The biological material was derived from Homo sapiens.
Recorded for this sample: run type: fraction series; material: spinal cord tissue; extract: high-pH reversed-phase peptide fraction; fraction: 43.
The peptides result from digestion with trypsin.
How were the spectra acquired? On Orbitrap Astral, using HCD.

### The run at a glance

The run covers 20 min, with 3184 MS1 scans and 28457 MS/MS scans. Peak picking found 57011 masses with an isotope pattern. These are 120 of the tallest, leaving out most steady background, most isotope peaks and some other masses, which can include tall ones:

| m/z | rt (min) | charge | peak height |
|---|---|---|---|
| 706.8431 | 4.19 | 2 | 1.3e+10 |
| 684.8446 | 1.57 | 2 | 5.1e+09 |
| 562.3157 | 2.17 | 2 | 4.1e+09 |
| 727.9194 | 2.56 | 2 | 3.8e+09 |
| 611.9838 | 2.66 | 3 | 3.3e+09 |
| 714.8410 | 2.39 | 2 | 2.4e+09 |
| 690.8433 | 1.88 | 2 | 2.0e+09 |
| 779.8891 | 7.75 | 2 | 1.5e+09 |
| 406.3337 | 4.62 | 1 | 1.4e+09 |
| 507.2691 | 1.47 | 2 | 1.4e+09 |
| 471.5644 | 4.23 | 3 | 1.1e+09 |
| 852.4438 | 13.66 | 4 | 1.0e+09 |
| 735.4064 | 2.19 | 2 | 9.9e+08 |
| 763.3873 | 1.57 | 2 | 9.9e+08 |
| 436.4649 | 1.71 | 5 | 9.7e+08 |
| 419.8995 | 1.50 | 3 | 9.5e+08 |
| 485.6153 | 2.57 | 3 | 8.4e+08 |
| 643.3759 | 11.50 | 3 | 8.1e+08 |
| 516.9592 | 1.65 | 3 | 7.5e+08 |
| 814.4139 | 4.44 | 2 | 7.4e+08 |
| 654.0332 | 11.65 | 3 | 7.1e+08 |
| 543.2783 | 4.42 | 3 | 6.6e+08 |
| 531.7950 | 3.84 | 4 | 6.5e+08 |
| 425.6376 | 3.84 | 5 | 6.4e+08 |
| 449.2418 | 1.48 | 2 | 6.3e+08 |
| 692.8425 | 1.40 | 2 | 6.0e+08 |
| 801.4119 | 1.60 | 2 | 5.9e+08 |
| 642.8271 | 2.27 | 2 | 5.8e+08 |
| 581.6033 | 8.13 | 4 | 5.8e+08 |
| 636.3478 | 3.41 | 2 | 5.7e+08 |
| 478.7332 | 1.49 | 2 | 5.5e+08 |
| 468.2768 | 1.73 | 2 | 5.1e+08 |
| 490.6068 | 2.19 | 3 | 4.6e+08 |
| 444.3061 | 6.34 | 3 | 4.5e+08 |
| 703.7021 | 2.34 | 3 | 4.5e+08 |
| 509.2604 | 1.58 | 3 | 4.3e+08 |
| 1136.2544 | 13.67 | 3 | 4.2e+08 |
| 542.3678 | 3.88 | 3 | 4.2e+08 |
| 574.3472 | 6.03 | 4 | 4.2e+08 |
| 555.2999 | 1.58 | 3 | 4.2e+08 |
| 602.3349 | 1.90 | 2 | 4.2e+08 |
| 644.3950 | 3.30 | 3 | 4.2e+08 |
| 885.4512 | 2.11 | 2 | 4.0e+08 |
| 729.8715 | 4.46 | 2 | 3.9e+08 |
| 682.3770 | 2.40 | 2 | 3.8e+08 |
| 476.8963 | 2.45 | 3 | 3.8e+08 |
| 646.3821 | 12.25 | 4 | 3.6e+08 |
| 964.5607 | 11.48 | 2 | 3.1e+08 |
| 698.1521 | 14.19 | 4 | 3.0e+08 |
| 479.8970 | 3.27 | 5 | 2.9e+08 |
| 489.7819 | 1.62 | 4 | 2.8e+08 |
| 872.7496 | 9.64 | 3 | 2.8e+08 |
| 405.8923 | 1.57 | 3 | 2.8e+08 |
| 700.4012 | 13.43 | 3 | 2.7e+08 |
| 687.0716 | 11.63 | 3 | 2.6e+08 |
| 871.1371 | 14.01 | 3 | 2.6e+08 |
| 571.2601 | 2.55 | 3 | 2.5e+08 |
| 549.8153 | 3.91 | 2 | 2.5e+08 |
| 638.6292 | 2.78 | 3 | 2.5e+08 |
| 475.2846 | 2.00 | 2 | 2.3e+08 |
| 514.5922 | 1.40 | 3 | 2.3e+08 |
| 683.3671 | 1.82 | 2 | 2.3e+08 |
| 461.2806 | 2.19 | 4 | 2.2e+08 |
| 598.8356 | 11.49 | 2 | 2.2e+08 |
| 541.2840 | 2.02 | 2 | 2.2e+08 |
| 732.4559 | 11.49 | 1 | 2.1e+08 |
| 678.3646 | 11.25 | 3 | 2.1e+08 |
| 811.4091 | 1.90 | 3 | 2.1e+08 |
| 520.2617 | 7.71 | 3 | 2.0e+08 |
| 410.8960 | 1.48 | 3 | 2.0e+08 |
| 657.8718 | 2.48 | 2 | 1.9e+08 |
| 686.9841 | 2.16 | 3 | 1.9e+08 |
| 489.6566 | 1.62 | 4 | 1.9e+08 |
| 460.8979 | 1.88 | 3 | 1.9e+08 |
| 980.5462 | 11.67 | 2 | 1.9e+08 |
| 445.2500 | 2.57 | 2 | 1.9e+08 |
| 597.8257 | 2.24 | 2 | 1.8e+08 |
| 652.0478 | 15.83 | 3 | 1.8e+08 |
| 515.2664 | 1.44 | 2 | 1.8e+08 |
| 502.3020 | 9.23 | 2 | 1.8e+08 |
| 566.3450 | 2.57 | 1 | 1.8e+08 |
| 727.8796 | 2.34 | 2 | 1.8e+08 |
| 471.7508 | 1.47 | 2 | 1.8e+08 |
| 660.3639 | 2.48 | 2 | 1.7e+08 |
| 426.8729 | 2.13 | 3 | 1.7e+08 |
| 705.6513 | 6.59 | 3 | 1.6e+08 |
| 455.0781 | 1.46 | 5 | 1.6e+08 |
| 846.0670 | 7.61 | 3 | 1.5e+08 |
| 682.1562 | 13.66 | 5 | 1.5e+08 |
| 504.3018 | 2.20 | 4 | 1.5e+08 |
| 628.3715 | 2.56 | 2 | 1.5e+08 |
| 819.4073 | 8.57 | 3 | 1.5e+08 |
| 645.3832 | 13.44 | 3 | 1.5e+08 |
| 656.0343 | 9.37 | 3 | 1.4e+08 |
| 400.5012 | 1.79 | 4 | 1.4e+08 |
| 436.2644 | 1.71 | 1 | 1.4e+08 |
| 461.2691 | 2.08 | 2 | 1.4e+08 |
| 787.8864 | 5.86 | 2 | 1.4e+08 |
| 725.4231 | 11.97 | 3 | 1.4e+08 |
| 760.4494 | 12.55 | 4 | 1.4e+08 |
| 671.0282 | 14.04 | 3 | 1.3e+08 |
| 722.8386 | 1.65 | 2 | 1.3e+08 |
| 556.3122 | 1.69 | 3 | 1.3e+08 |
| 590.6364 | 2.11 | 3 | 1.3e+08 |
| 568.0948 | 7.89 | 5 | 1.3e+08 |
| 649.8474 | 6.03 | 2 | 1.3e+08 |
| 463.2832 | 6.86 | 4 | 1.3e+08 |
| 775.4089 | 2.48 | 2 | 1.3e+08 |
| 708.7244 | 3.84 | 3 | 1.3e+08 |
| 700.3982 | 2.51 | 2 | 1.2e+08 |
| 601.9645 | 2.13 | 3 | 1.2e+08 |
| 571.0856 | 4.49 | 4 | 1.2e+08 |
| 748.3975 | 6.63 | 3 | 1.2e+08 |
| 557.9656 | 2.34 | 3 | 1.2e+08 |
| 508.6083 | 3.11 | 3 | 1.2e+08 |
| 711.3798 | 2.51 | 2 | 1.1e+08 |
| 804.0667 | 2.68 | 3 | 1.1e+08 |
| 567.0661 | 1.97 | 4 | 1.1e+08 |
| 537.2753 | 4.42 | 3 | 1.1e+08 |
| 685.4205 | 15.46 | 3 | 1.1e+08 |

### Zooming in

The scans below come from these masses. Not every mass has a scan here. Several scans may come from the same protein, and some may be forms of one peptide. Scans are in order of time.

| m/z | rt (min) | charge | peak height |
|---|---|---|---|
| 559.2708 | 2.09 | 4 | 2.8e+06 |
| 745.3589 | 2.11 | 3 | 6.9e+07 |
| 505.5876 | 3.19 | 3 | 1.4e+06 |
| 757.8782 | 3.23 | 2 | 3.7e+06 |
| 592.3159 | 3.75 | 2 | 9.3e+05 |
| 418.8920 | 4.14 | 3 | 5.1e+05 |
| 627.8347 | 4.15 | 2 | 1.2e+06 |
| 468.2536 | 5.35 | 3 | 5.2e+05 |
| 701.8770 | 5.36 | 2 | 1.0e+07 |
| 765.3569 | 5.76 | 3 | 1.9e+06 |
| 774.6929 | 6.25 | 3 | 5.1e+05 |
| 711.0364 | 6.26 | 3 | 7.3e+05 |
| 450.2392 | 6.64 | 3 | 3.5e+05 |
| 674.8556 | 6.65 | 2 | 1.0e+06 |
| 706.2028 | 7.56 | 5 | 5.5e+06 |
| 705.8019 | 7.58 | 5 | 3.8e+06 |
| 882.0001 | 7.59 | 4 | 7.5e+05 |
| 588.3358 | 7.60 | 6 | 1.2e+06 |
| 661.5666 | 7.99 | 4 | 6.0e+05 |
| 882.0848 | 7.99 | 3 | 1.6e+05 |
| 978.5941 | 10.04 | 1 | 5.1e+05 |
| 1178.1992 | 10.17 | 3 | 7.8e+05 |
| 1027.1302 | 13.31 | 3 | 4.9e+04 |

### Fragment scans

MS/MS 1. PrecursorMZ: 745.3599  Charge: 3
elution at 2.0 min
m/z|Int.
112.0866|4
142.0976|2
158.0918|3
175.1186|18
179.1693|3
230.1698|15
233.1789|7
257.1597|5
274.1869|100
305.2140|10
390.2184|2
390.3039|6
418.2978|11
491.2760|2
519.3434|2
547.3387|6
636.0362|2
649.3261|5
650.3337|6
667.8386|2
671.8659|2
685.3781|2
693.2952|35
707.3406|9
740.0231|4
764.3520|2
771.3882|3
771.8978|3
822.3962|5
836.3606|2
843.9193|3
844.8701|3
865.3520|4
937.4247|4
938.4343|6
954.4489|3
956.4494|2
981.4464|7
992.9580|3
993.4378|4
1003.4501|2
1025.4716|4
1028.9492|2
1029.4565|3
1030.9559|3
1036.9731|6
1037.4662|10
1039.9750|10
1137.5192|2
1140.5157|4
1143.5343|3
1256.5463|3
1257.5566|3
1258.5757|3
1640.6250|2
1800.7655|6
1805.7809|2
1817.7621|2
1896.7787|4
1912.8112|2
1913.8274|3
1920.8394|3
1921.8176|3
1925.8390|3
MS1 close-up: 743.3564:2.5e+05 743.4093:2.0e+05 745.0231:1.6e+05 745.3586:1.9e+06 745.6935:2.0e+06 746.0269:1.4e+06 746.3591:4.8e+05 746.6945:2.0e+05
Putative peptide: [+304.2071]-IEC[+57.0215]DDK[+304.2071]GDGSC[+57.0215]DVR
Reliability: almost certain, 99%
Protein: Filamin-C (FLNC, Q14315) (or a close relative)
Fragment ions: 112.0866: R-NH3 immonium | 158.0918: y1-NH3 | 175.1186: y1 | 257.1597: y2-NH3 | 274.1869: y2 | 305.2140: intact tag | 390.3039: a1 | 418.2978: b1 | 519.3434: a2 | 547.3387: b2 | 649.3261: y9++ | 693.2952: y6 | 764.3520: y11++ | 771.3882: b8++ | 822.3962: b4 | 865.3520: y8 | 937.4247: b5

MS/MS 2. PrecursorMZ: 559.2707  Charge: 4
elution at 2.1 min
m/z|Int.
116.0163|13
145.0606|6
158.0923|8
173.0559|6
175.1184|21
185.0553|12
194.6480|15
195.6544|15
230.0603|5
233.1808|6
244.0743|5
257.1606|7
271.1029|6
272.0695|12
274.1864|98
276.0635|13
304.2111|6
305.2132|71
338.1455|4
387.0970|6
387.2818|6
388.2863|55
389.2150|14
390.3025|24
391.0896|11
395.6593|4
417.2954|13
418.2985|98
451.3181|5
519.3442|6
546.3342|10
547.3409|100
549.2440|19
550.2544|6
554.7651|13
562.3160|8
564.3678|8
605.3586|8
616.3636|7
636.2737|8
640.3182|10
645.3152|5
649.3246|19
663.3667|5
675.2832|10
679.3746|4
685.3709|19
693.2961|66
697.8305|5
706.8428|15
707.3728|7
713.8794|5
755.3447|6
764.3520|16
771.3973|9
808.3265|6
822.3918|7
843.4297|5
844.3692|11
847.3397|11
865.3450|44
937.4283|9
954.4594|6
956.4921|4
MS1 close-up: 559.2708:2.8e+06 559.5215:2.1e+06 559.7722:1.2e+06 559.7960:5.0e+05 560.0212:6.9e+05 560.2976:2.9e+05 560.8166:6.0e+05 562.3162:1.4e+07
The same neutral mass as scan 1, at another charge and at about the same time. The peaks in common include scan 1's b5, b8++, y1, y2, y6, y8, y9++ and y11++.
Putative peptide: [+304.2071]-IEC[+57.0215]DDK[+304.2071]GDGSC[+57.0215]DVR
Reliability: almost certain, 99%
Protein: Filamin-C (FLNC, Q14315) (or a close relative)
Fragment ions: 145.0606: int. GS | 158.0923: y1-NH3 | 173.0559: int. GD | 175.1184: y1 | 257.1606: y2-NH3 | 274.1864: y2 | 276.0635: int. C[+57.0215]D | 305.2132: intact tag | 338.1455: y6-H2O++ | 389.2150: y3 | 390.3025: a1 | 391.0896: int. C[+57.0215]DD | 395.6593: y7-H2O++ | 418.2985: b1 | 519.3442: a2 | 547.3409: b2 | 549.2440: y4 | 554.7651: precursor-H2O++++ | 605.3586: int. DK[+304.2071]G | 636.2737: y5 | 640.3182: y9-H2O++ | 649.3246: y9++ | 663.3667: int. DDK[+304.2071] | 675.2832: y6-H2O | 679.3746: a3 | 685.3709: b6++ | 693.2961: y6 | 697.8305: y10-H2O++ | 706.8428: y10++ | 707.3728: b3 | 713.8794: b7++ | 755.3447: y11-H2O++ | 764.3520: y11++ | 771.3973: b8++ | 808.3265: y7 | 822.3918: b4 | 843.4297: b10++ | 844.3692: y12++ | 847.3397: y8-H2O | 865.3450: y8 | 937.4283: b5

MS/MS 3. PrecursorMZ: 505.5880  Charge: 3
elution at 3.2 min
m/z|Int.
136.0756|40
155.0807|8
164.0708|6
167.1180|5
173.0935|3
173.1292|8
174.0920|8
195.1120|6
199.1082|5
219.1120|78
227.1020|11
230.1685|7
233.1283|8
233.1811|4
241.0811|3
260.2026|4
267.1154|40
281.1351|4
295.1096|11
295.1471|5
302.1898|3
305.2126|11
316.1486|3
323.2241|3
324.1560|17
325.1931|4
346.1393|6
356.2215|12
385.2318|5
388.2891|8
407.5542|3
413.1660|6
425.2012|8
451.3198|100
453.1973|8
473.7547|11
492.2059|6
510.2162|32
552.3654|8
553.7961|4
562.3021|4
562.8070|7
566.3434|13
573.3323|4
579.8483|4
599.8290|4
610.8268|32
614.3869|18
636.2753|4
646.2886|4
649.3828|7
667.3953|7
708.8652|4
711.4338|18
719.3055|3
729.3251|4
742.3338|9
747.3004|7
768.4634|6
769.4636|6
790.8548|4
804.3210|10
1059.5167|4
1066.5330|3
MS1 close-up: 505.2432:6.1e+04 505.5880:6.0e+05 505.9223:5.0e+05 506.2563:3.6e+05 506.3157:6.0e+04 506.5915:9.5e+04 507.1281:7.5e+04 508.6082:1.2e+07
Putative peptide: YMPPEEGPYK[+304.2071]
Reliability: almost certain, 99%
Protein: Filamin-C (FLNC, Q14315)
Fragment ions: 136.0756: Y immonium | 155.0807: int. GP | 167.1180: int. PP-CO | 195.1120: int. PP | 199.1082: int. PE-CO | 227.1020: int. PE | 267.1154: a2 | 295.1096: b2 | 305.2126: intact tag | 324.1560: int. PPE | 356.2215: y3++ | 407.5542: y8+++ | 413.1660: int. PEEG | 451.3198: y1 | 453.1973: int. PPEE | 510.2162: int. PPEEG | 562.3021: y7++ | 610.8268: y8++ | 614.3869: y2 | 711.4338: y3 | 719.3055: a6 | 747.3004: b6 | 768.4634: y4 | 804.3210: b7

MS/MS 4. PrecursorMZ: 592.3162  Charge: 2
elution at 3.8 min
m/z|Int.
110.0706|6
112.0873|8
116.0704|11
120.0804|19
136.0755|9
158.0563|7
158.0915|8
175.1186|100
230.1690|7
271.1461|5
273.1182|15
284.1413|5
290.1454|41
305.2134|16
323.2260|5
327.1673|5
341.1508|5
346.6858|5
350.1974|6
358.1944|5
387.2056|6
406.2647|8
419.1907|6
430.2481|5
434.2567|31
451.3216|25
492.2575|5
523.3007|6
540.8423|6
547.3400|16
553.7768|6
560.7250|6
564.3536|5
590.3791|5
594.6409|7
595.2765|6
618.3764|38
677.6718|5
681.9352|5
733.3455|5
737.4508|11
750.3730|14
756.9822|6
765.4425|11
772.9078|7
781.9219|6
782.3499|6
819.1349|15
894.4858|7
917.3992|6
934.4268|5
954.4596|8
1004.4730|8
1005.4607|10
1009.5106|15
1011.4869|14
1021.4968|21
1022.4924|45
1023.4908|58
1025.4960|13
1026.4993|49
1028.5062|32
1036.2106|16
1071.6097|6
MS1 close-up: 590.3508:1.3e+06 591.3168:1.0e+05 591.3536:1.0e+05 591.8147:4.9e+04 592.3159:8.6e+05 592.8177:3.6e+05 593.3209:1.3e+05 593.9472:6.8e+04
Putative peptide: [+304.2071]-EIAFEDR
Reliability: almost certain, 99%
Protein: Filamin-C (FLNC, Q14315)
Fragment ions: 112.0873: R-NH3 immonium | 120.0804: F immonium | 158.0915: y1-NH3 | 175.1186: y1 | 273.1182: y2-NH3 | 290.1454: y2 | 305.2134: intact tag | 406.2647: a1 | 419.1907: y3 | 434.2567: b1 | 547.3400: b2 | 590.3791: a3 | 618.3764: b3 | 733.3455: y6-NH3 | 737.4508: a4 | 750.3730: y6 | 765.4425: b4 | 894.4858: b5 | 1009.5106: b6

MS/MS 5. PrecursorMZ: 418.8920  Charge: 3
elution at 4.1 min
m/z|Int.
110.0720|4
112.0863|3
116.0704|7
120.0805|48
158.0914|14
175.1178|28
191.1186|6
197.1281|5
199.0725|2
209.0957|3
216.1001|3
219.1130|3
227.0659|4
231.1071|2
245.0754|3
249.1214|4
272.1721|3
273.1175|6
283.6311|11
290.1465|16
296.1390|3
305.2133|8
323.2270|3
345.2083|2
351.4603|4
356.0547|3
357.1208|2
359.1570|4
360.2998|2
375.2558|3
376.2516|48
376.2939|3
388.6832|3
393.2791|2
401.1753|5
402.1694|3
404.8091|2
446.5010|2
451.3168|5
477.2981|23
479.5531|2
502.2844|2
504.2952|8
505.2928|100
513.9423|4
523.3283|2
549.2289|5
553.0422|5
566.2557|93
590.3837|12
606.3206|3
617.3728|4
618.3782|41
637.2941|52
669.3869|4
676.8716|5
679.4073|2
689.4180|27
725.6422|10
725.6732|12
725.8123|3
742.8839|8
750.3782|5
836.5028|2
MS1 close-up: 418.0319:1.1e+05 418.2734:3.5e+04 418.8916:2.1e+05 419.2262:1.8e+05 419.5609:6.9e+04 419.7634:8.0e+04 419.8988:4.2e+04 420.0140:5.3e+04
Compared with scan 4, the neutral mass is about 71.04 Da heavier. Recurring here: that scan's y1, y2 and y6. Shifted by that mass: scan 4's b1 to 505.2928 (b2 here), b2 to 618.3782 (b3 here), b3 to 689.4180 (b4 here).
Putative peptide: [+304.2071]-AEIAFEDR
Reliability: almost certain, 99%
Protein: Filamin-C (FLNC, Q14315)
Fragment ions: 112.0863: R-NH3 immonium | 120.0805: F immonium | 158.0914: y1-NH3 | 175.1178: y1 | 191.1186: int. AF-CO | 219.1130: int. AF | 227.0659: int. ED-H2O | 245.0754: int. ED | 273.1175: y2-NH3 | 283.6311: y4++ | 290.1465: y2 | 305.2133: intact tag | 376.2516: b1 | 401.1753: y3-H2O | 477.2981: a2 | 505.2928: b2 | 549.2289: y4-NH3 | 566.2557: y4 | 590.3837: a3 | 618.3782: b3 | 637.2941: y5 | 689.4180: b4 | 750.3782: y6

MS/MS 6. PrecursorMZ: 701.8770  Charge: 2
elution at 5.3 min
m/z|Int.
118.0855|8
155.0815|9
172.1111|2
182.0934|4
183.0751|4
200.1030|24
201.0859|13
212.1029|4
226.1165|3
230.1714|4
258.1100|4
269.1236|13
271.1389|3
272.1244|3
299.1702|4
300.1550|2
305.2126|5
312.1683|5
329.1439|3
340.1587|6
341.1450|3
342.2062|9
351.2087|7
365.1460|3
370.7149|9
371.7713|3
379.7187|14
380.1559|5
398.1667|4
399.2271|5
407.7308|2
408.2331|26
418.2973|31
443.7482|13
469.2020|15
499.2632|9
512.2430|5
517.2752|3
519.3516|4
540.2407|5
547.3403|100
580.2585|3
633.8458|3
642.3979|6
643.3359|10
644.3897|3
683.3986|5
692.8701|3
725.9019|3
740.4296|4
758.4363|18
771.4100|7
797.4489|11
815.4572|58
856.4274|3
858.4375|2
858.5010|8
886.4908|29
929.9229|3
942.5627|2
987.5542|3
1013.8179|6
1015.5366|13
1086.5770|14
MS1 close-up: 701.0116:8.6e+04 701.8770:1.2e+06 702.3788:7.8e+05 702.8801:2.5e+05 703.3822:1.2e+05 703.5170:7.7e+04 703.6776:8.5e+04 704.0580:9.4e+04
Putative peptide: [+304.2071]-LEPGGGAEAQAV
Reliability: almost certain, 99%
Protein: Filamin-C (FLNC, Q14315)
Fragment ions: 118.0855: y1 | 155.0815: int. PG | 183.0751: int. AE-H2O | 200.1030: int. AQ | 201.0859: int. AE | 212.1029: int. PGG | 258.1100: int. GAE | 269.1236: int. PGGG | 271.1389: int. AQA | 272.1244: int. AEA | 299.1702: y3-H2O | 300.1550: y3-NH3 | 305.2126: intact tag | 329.1439: int. EAQ | 340.1587: int. PGGGA | 341.1450: int. EPGG | 418.2973: b1 | 469.2020: int. PGGGAE | 519.3516: a2 | 547.3403: b2 | 644.3897: b3 | 683.3986: b4-H2O | 692.8701: precursor-H2O++ | 740.4296: b5-H2O | 758.4363: b5 | 797.4489: b6-H2O | 815.4572: b6 | 856.4274: y10 | 858.5010: a7 | 886.4908: b7 | 1015.5366: b8 | 1086.5770: b9

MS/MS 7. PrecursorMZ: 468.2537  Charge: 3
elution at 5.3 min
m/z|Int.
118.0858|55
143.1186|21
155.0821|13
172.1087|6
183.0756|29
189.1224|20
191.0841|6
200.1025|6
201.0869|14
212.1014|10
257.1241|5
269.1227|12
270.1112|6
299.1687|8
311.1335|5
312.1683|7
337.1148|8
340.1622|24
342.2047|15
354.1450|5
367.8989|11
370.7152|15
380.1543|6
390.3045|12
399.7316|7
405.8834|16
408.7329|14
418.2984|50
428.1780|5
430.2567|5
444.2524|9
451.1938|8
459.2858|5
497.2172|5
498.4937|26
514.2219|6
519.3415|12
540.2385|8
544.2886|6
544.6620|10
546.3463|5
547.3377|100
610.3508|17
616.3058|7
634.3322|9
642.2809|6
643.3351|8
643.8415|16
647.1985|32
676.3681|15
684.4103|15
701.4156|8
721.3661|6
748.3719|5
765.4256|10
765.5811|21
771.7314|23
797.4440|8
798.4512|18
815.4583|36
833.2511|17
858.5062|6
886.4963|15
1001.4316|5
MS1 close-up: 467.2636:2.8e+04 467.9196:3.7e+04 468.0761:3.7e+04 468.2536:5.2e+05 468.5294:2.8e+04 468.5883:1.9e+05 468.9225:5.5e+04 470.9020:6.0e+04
Same neutral mass as scan 6, in a different charge state and at about the same time. The peaks in common include scan 6's b1, b2, b6, b7 and y1.
Putative peptide: [+304.2071]-LEPGGGAEAQAV
Reliability: almost certain, 99%
Protein: Filamin-C (FLNC, Q14315)
Fragment ions: 118.0858: y1 | 189.1224: y2 | 212.1014: int. PGG | 269.1227: int. PGGG | 299.1687: y3-H2O | 340.1622: int. PGGGA | 390.3045: a1 | 418.2984: b1 | 519.3415: a2 | 547.3377: b2 | 701.4156: b4 | 797.4440: b6-H2O | 815.4583: b6 | 858.5062: a7 | 886.4963: b7

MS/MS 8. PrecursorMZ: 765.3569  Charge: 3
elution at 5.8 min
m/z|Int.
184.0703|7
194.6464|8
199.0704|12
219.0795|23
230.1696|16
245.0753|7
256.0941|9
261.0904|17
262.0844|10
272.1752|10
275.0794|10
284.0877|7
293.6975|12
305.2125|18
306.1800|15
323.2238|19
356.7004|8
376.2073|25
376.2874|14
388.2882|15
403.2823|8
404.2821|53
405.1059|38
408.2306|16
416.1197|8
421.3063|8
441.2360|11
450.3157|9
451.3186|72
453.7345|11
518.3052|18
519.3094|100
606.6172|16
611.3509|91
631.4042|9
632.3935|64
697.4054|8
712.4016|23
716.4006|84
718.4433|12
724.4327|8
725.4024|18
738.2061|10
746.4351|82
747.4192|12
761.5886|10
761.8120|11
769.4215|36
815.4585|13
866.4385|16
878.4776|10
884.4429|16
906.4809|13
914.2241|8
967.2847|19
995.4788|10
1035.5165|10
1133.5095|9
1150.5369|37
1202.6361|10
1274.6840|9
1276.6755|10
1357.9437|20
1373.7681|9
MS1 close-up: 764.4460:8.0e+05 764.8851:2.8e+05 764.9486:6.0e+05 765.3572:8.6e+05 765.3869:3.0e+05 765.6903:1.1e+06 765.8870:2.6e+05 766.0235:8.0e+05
Putative peptide: [+304.2071]-VDINC[+57.0215]EDMEDGTC[+57.0215]K[+304.2071]
Reliability: almost certain, 99%
Protein: Filamin-C (FLNC, Q14315)
Fragment ions: 245.0753: int. ED | 261.0904: int. ME | 262.0844: int. TC[+57.0215] | 275.0794: int. NC[+57.0215] | 305.2125: intact tag | 306.1800: y2++ | 356.7004: y3++ | 376.2073: y4-H2O++ | 376.2874: a1 | 404.2821: b1 | 405.1059: int. C[+57.0215]ED | 451.3186: y1 | 519.3094: b2 | 611.3509: y2 | 632.3935: b3 | 712.4016: y3 | 718.4433: a4 | 746.4351: b4 | 769.4215: y4 | 866.4385: y5-H2O | 878.4776: a5 | 884.4429: y5 | 906.4809: b5 | 995.4788: y6-H2O | 1035.5165: b6 | 1133.5095: b7-NH3 | 1150.5369: b7

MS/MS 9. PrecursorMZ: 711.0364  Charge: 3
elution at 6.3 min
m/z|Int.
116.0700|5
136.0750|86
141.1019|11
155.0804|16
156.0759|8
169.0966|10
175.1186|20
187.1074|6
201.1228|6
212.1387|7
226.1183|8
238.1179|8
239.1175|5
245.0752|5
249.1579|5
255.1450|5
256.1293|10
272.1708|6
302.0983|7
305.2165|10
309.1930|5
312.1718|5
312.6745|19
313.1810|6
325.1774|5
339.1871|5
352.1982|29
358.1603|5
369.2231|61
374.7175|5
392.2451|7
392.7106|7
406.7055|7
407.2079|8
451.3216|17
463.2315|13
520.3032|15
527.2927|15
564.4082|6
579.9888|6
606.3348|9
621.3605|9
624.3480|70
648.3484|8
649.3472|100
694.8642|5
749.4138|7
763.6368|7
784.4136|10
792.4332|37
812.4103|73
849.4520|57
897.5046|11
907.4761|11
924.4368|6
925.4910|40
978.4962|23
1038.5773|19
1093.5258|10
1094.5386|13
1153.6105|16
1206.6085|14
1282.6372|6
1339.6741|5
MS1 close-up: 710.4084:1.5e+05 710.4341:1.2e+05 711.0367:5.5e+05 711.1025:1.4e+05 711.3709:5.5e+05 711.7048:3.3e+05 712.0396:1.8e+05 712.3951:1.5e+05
Putative peptide: [+304.2071]-SQEYLLDEGPAPGTPPR
Reliability: almost certain, 99%
Protein: Caskin-1 (CASKIN1, Q8WXD9)
Fragment ions: 136.0750: Y immonium | 141.1019: int. PA-CO | 155.0804: int. GP | 169.0966: int. PA | 175.1186: y1 | 226.1183: int. GPA | 238.1179: int. PGT-H2O | 245.0752: int. DE | 255.1450: y2-NH3 | 256.1293: int. PGT | 272.1708: y2 | 302.0983: int. DEG | 312.6745: y6++ | 339.1871: y7-H2O++ | 352.1982: y3-NH3 | 358.1603: int. LDE | 369.2231: y3 | 392.2451: b1 | 520.3032: b2 | 527.2927: y5 | 606.3348: y6-H2O | 624.3480: y6 | 649.3472: b3 | 784.4136: a4 | 792.4332: y8 | 812.4103: b4 | 849.4520: y9 | 907.4761: b5-H2O | 925.4910: b5 | 978.4962: y10 | 1038.5773: b6 | 1093.5258: y11 | 1094.5386: y11 isotope | 1153.6105: b7 | 1206.6085: y12 | 1282.6372: b8 | 1339.6741: b9

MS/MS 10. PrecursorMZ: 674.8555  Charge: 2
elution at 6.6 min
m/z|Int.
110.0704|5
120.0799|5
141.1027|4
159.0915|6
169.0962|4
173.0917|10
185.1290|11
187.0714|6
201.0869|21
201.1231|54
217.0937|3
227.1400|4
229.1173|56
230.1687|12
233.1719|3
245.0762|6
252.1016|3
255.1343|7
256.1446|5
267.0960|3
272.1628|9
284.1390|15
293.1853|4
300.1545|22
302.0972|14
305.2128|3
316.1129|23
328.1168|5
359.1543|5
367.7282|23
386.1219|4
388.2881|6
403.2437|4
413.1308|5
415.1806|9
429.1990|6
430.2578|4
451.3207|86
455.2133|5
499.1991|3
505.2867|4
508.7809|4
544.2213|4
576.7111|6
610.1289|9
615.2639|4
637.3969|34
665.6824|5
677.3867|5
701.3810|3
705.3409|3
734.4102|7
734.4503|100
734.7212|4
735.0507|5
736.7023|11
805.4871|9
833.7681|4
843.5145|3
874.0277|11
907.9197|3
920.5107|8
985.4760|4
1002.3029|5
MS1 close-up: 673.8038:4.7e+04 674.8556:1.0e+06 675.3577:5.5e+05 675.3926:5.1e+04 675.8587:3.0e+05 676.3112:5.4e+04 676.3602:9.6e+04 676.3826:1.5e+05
Putative peptide: DLAEDAPWK[+304.2071]
Reliability: almost certain, 99%
Protein: Filamin-C (FLNC, Q14315) (or a close relative)
Fragment ions: 141.1027: int. AP-CO | 159.0915: W immonium | 169.0962: int. AP | 173.0917: int. AE-CO | 185.1290: int. LA | 187.0714: int. DA | 201.0869: int. AE | 201.1231: a2 | 229.1173: b2 | 245.0762: int. ED | 256.1446: int. PW-CO | 272.1628: a3 | 284.1390: int. PW | 300.1545: b3 | 305.2128: intact tag | 316.1129: int. AED | 403.2437: y4++ | 429.1990: b4 | 451.3207: y1 | 544.2213: b5 | 615.2639: b6 | 637.3969: y2 | 734.4503: y3 | 805.4871: y4 | 920.5107: y5

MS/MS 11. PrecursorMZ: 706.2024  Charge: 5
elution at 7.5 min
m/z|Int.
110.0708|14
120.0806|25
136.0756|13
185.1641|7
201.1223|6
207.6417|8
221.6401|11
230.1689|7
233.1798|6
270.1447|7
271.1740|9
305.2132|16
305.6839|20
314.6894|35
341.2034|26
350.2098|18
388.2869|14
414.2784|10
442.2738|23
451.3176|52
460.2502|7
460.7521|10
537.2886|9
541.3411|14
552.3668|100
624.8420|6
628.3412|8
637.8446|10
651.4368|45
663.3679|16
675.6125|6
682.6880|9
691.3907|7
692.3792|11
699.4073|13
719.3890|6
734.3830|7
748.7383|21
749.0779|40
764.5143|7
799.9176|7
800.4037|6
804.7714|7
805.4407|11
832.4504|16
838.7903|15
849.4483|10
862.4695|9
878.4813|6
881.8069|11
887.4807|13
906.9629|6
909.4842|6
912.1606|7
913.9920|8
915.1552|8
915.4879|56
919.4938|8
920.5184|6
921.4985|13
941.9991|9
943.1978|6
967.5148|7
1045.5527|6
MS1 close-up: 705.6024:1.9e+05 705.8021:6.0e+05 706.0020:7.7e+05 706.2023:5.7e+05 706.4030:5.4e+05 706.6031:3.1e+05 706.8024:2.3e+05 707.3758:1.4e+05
Putative peptide: [+304.2071]-HVSAYGPGLSHGMVNK[+304.2071]PATFTIVTK[+304.2071] isolated at M+2
Reliability: almost certain, 98%
Protein: Filamin-C (FLNC, Q14315)
Fragment ions: 110.0708: H immonium | 120.0806: F immonium | 136.0756: Y immonium | 201.1223: int. LS | 221.6401: b1++ | 270.1447: int. PAT | 271.1740: b2++ | 305.2132: intact tag | 305.6839: b3-H2O++ | 314.6894: b3++ | 341.2034: b4-H2O++ | 350.2098: b4++ | 414.2784: a1 | 442.2738: b1 | 451.3176: y1 | 460.2502: b6++ | 460.7521: b6++ isotope | 537.2886: b8++ | 541.3411: b2 | 552.3668: y2 | 628.3412: b10-H2O++ | 651.4368: y3 | 699.4073: b4 | 734.3830: b12++ | 748.7383: b16+++ | 749.0779: b16+++ isotope | 764.5143: y4 | 799.9176: b13++ | 804.7714: b18+++ | 849.4483: b14++ | 862.4695: b5 | 887.4807: b20+++ | 919.4938: b6

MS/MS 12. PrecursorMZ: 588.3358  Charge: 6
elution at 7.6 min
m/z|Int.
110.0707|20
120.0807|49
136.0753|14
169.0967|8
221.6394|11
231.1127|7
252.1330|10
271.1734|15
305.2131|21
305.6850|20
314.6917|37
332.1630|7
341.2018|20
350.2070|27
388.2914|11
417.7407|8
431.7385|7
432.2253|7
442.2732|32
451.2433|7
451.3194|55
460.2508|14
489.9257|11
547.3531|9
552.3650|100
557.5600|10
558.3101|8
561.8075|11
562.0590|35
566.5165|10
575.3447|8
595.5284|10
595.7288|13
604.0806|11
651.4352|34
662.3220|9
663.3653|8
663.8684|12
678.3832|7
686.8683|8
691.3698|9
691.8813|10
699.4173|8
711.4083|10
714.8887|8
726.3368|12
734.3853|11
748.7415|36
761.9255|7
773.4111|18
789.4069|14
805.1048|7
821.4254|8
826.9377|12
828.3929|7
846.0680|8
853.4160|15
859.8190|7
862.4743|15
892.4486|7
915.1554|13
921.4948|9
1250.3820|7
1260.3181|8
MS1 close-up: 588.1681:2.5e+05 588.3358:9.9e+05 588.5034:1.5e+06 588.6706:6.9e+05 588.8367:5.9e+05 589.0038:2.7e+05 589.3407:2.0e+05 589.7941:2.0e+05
Putative peptide: [+304.2071]-HVSAYGPGLSHGMVNK[+304.2071]PATFTIVTK[+304.2071]
Reliability: highly likely, 90%
Protein: Filamin-C (FLNC, Q14315)
Fragment ions: 110.0707: H immonium | 120.0807: F immonium | 136.0753: Y immonium | 169.0967: int. PA | 221.6394: b1++ | 271.1734: b2++ | 305.2131: intact tag | 305.6850: b3-H2O++ | 314.6917: b3++ | 341.2018: b4-H2O++ | 350.2070: b4++ | 431.7385: b5++ | 442.2732: b1 | 451.2433: b6-H2O++ | 451.3194: y1 | 460.2508: b6++ | 489.9257: b12+++ | 547.3531: int. NK[+304.2071] | 552.3650: y2 | 651.4352: y3 | 699.4173: b4 | 734.3853: b12++ | 748.7415: b16+++ | 862.4743: b5

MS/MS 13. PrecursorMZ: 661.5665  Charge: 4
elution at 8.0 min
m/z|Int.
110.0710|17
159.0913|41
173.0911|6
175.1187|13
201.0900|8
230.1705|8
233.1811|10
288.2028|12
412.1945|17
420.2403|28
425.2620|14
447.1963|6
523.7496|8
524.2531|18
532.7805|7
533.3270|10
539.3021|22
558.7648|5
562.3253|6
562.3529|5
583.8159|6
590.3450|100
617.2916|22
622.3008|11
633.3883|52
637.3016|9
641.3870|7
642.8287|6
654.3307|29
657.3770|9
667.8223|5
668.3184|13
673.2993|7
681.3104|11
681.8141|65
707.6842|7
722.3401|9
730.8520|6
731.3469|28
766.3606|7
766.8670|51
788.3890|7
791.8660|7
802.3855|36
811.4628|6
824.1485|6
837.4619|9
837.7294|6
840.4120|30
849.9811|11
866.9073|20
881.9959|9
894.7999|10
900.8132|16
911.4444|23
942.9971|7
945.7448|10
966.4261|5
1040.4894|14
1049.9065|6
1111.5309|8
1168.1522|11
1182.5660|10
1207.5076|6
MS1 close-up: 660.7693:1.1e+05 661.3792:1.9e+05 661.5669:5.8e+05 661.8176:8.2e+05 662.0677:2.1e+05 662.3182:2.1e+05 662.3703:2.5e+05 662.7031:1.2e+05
Putative peptide: [+304.2071]-DSDGRPDWEVAAEAWDNHLR
Reliability: almost certain, 99%
Protein: Ubiquitin carboxyl-terminal hydrolase 32 (USP32, Q8NFA0) (or a close relative)
Fragment ions: 110.0710: H immonium | 159.0913: W immonium | 175.1187: y1 | 288.2028: y2 | 412.1945: y6-NH3++ | 420.2403: b1 | 425.2620: y3 | 524.2531: b7++ | 539.3021: y4 | 617.2916: b8++ | 622.3008: b3 | 637.3016: y5-NH3 | 654.3307: y5 | 673.2993: b9-NH3++ | 681.8141: b9++ | 722.3401: b10-H2O++ | 731.3469: b10++ | 766.8670: b11++ | 802.3855: b12++ | 840.4120: y6 | 866.9073: b13++ | 911.4444: y7 | 1040.4894: y8 | 1111.5309: y9 | 1182.5660: y10

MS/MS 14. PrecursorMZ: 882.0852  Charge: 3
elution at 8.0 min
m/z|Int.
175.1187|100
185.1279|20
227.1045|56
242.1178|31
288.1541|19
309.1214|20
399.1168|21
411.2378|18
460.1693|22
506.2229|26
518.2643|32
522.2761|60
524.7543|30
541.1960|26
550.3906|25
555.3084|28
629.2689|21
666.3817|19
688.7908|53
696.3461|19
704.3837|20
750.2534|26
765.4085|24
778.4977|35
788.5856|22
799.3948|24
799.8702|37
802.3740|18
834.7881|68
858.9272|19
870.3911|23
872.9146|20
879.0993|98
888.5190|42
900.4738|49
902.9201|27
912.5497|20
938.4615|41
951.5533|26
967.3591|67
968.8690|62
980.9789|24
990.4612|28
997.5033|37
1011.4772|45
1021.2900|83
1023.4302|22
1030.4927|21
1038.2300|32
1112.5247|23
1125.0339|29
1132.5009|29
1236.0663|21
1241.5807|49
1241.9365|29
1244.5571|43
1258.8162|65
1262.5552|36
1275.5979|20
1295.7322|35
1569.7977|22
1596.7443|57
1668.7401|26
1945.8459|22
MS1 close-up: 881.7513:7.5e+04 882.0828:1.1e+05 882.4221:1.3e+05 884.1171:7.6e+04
Putative peptide: [+304.2071]-DSDGRPDWEVAAEAWDNHLR isolated at M+1
Reliability: about even, 40%
Not ruled out: [+304.2071]-GPRSWTC[+57.0215]GC[+57.0215]WGQFEHYRR - less likely, 20%; something else - about even, 40%
Protein: Ubiquitin carboxyl-terminal hydrolase 32 (USP32, Q8NFA0) (or a close relative), if the peptide is right
Fragment ions (best match): 175.1187: y1 | 522.2761: y4-NH3 | 802.3740: b12++ | 1011.4772: y17++ | 1030.4927: b7-NH3 | 1112.5247: y19++ | 1596.7443: y13

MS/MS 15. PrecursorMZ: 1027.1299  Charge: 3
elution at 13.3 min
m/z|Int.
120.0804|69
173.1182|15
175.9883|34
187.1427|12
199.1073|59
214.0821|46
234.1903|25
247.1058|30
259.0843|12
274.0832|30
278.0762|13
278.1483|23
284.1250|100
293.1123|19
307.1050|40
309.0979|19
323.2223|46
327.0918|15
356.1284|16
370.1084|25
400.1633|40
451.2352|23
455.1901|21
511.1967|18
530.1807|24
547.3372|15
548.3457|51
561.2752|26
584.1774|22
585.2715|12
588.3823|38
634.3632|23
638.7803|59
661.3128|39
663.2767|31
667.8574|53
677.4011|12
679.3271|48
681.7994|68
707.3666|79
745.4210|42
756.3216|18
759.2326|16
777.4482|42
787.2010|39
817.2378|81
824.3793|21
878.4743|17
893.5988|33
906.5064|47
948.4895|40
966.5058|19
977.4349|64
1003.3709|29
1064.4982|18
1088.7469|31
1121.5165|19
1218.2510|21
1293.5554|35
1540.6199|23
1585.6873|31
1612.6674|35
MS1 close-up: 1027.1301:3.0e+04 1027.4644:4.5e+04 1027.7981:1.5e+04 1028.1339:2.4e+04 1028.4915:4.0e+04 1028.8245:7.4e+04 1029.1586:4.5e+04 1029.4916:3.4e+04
Putative peptide: [+304.2071]-IEC[+57.0215]QDNGDGSC[+57.0215]AVSYLPTEPGEYTI
Reliability: highly likely, 90%
Protein: Filamin-C (FLNC, Q14315)
Fragment ions: 547.3372: b2 | 661.3128: y6-H2O | 679.3271: y6 | 707.3666: b3 | 1064.4982: b6 | 1121.5165: b7 | 1293.5554: b9 | 1540.6199: b11

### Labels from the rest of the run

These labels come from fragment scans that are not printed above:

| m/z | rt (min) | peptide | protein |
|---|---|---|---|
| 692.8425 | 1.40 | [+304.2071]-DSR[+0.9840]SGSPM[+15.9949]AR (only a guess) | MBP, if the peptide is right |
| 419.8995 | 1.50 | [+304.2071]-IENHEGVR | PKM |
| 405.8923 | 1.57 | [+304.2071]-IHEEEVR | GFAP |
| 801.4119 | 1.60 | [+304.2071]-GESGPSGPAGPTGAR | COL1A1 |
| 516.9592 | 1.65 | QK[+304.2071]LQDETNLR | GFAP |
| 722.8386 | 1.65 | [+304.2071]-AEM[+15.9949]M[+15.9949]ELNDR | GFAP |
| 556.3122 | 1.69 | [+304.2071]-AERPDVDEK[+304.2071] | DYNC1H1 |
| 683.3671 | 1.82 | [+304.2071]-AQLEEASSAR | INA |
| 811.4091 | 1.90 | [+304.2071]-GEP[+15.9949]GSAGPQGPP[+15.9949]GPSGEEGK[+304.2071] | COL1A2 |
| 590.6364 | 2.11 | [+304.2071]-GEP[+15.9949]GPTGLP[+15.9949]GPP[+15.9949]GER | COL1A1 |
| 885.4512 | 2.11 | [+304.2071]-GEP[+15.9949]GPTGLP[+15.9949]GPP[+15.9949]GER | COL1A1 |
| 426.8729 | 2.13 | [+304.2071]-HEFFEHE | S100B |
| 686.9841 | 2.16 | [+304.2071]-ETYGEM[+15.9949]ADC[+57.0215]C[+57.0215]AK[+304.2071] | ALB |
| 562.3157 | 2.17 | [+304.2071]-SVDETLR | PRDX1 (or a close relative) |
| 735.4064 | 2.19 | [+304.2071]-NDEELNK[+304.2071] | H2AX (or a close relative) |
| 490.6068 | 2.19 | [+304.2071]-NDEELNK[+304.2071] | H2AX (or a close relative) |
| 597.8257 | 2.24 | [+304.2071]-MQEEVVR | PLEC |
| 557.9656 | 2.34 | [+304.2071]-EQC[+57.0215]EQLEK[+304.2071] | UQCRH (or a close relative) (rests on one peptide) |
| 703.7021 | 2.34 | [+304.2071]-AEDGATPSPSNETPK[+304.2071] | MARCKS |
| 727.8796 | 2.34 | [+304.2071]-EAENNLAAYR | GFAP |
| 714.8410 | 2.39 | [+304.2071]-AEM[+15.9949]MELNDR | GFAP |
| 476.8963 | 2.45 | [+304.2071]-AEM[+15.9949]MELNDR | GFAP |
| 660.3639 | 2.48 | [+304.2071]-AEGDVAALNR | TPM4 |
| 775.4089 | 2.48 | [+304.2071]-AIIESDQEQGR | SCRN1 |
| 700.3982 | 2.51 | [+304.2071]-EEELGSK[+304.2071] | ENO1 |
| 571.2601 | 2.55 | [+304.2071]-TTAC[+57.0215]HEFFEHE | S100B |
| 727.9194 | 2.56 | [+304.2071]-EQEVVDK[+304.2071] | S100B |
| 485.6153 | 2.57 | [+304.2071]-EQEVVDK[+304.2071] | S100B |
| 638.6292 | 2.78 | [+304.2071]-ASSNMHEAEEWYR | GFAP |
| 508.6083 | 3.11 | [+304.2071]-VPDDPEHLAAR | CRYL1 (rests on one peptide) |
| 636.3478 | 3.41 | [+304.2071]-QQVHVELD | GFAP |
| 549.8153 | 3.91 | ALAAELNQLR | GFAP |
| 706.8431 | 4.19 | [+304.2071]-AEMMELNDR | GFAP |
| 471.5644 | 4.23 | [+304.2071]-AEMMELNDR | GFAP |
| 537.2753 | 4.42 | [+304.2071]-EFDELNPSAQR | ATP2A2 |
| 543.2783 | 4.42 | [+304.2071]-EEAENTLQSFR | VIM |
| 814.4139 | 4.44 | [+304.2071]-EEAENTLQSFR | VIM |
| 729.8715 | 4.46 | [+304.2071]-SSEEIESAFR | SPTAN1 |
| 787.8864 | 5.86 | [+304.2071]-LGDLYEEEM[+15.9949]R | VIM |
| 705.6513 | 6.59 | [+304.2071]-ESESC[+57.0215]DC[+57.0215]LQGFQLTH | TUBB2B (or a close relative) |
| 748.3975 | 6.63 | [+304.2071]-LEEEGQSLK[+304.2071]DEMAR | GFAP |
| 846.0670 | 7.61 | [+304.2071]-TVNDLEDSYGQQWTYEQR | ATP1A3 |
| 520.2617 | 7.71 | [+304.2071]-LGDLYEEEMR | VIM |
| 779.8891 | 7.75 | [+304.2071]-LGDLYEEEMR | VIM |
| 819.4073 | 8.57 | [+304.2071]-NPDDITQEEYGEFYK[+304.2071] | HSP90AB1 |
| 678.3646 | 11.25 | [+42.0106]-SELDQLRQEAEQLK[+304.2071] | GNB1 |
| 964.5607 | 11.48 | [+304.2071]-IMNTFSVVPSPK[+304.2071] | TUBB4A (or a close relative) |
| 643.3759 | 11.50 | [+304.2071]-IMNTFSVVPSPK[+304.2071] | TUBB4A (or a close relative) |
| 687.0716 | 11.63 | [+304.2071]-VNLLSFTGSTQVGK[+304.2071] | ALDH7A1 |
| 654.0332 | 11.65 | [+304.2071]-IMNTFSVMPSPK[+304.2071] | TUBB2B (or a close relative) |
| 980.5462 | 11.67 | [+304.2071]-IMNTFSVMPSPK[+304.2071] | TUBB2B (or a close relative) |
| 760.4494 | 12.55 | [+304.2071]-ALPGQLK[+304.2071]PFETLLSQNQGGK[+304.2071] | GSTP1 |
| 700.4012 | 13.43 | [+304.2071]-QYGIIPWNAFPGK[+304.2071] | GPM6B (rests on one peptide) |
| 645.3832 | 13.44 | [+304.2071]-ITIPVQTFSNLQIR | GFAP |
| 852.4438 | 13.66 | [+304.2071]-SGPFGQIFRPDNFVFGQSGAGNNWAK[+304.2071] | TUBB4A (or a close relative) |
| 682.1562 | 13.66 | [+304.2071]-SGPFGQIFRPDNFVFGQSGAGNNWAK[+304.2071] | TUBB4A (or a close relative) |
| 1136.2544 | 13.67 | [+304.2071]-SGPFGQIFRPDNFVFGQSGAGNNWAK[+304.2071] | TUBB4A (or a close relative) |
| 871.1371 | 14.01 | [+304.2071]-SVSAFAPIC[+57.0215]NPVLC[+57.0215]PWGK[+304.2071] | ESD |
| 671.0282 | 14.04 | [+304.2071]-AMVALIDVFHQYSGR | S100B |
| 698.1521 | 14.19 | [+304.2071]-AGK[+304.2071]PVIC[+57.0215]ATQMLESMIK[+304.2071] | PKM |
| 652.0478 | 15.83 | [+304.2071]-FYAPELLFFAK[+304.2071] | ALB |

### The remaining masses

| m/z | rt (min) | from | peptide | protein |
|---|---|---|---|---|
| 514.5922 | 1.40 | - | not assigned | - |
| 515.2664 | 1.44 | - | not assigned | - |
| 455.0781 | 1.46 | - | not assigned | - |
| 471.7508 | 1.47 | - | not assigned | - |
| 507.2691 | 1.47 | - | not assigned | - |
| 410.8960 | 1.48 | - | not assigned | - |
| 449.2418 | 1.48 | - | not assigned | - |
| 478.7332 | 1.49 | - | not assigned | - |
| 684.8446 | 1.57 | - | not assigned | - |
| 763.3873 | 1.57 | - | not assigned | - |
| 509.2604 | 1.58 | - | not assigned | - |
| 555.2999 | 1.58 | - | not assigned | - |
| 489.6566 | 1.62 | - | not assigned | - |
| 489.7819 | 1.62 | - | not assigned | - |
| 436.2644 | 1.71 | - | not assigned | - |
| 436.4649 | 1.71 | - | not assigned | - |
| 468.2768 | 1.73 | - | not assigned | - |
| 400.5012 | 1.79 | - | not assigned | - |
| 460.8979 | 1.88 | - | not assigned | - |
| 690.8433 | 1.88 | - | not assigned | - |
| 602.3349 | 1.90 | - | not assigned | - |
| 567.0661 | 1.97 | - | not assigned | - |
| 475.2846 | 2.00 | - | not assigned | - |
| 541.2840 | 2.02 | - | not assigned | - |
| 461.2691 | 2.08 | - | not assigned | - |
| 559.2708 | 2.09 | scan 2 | [+304.2071]-IEC[+57.0215]DDK[+304.2071]GDGSC[+57.0215]DVR | FLNC (or a close relative) |
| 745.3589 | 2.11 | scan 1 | [+304.2071]-IEC[+57.0215]DDK[+304.2071]GDGSC[+57.0215]DVR | FLNC (or a close relative) |
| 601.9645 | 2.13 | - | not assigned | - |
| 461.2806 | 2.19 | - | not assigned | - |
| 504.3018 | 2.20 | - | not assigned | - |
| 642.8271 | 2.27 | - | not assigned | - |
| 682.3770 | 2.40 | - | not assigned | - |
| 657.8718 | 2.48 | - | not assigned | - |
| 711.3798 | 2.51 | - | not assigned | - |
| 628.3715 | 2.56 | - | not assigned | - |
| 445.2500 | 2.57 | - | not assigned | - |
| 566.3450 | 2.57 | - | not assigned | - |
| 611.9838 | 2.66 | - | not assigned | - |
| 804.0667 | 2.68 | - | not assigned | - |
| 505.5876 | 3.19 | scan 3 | YMPPEEGPYK[+304.2071] | FLNC |
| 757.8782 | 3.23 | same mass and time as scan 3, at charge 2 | YMPPEEGPYK[+304.2071] | FLNC |
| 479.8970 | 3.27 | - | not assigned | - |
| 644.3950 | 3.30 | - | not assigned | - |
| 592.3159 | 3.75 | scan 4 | [+304.2071]-EIAFEDR | FLNC |
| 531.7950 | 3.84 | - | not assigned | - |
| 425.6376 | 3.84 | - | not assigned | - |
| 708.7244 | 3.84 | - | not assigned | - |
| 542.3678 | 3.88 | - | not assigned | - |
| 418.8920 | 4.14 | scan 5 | [+304.2071]-AEIAFEDR | FLNC |
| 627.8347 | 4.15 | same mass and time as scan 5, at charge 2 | [+304.2071]-AEIAFEDR | FLNC |
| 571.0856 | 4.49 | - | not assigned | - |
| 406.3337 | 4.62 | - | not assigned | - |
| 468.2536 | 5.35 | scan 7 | [+304.2071]-LEPGGGAEAQAV | FLNC |
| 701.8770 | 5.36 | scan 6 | [+304.2071]-LEPGGGAEAQAV | FLNC |
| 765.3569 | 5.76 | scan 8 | [+304.2071]-VDINC[+57.0215]EDMEDGTC[+57.0215]K[+304.2071] | FLNC |
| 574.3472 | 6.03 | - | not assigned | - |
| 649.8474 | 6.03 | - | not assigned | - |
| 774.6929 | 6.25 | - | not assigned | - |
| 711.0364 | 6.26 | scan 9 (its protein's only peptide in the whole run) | [+304.2071]-SQEYLLDEGPAPGTPPR | CASKIN1 (rests on one peptide) |
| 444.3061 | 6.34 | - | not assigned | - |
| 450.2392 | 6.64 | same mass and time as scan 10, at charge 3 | DLAEDAPWK[+304.2071] | FLNC (or a close relative) |
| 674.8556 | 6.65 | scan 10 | DLAEDAPWK[+304.2071] | FLNC (or a close relative) |
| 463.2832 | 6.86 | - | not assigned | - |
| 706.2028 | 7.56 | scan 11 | [+304.2071]-HVSAYGPGLSHGMVNK[+304.2071]PATFTIVTK[+304.2071] isolated at M+2 | FLNC |
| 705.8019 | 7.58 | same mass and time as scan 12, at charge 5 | [+304.2071]-HVSAYGPGLSHGMVNK[+304.2071]PATFTIVTK[+304.2071] | FLNC |
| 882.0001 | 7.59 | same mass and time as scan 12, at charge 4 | [+304.2071]-HVSAYGPGLSHGMVNK[+304.2071]PATFTIVTK[+304.2071] | FLNC |
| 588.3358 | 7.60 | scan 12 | [+304.2071]-HVSAYGPGLSHGMVNK[+304.2071]PATFTIVTK[+304.2071] | FLNC |
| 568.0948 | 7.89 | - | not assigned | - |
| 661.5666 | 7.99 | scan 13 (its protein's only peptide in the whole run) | [+304.2071]-DSDGRPDWEVAAEAWDNHLR | USP32 (or a close relative) (rests on one peptide) |
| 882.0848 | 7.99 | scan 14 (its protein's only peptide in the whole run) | [+304.2071]-DSDGRPDWEVAAEAWDNHLR isolated at M+1 (only a guess) | USP32 (or a close relative), if the peptide is right (rests on one peptide) |
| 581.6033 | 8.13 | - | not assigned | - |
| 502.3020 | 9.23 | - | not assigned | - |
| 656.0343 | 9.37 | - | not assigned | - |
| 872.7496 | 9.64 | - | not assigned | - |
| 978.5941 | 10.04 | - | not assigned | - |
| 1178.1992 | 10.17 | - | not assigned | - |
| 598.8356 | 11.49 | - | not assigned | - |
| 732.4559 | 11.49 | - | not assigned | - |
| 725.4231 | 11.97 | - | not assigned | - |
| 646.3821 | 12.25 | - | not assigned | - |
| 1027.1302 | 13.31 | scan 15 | [+304.2071]-IEC[+57.0215]QDNGDGSC[+57.0215]AVSYLPTEPGEYTI | FLNC |
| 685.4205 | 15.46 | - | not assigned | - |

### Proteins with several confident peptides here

- Scans 1, 2, 3, 4, 5, 6, 7, 8, 10, 11, 12 and 15: 9 peptides of Filamin-C (FLNC, Q14315). These scans cover residues 27-35, 616-629, 1015-1026, 1028-1037, 1107-1131, 1861-1885, 2084-2097 and 2357-2364 of its 2725 residues. 2 of the peptides could also come from a close relative.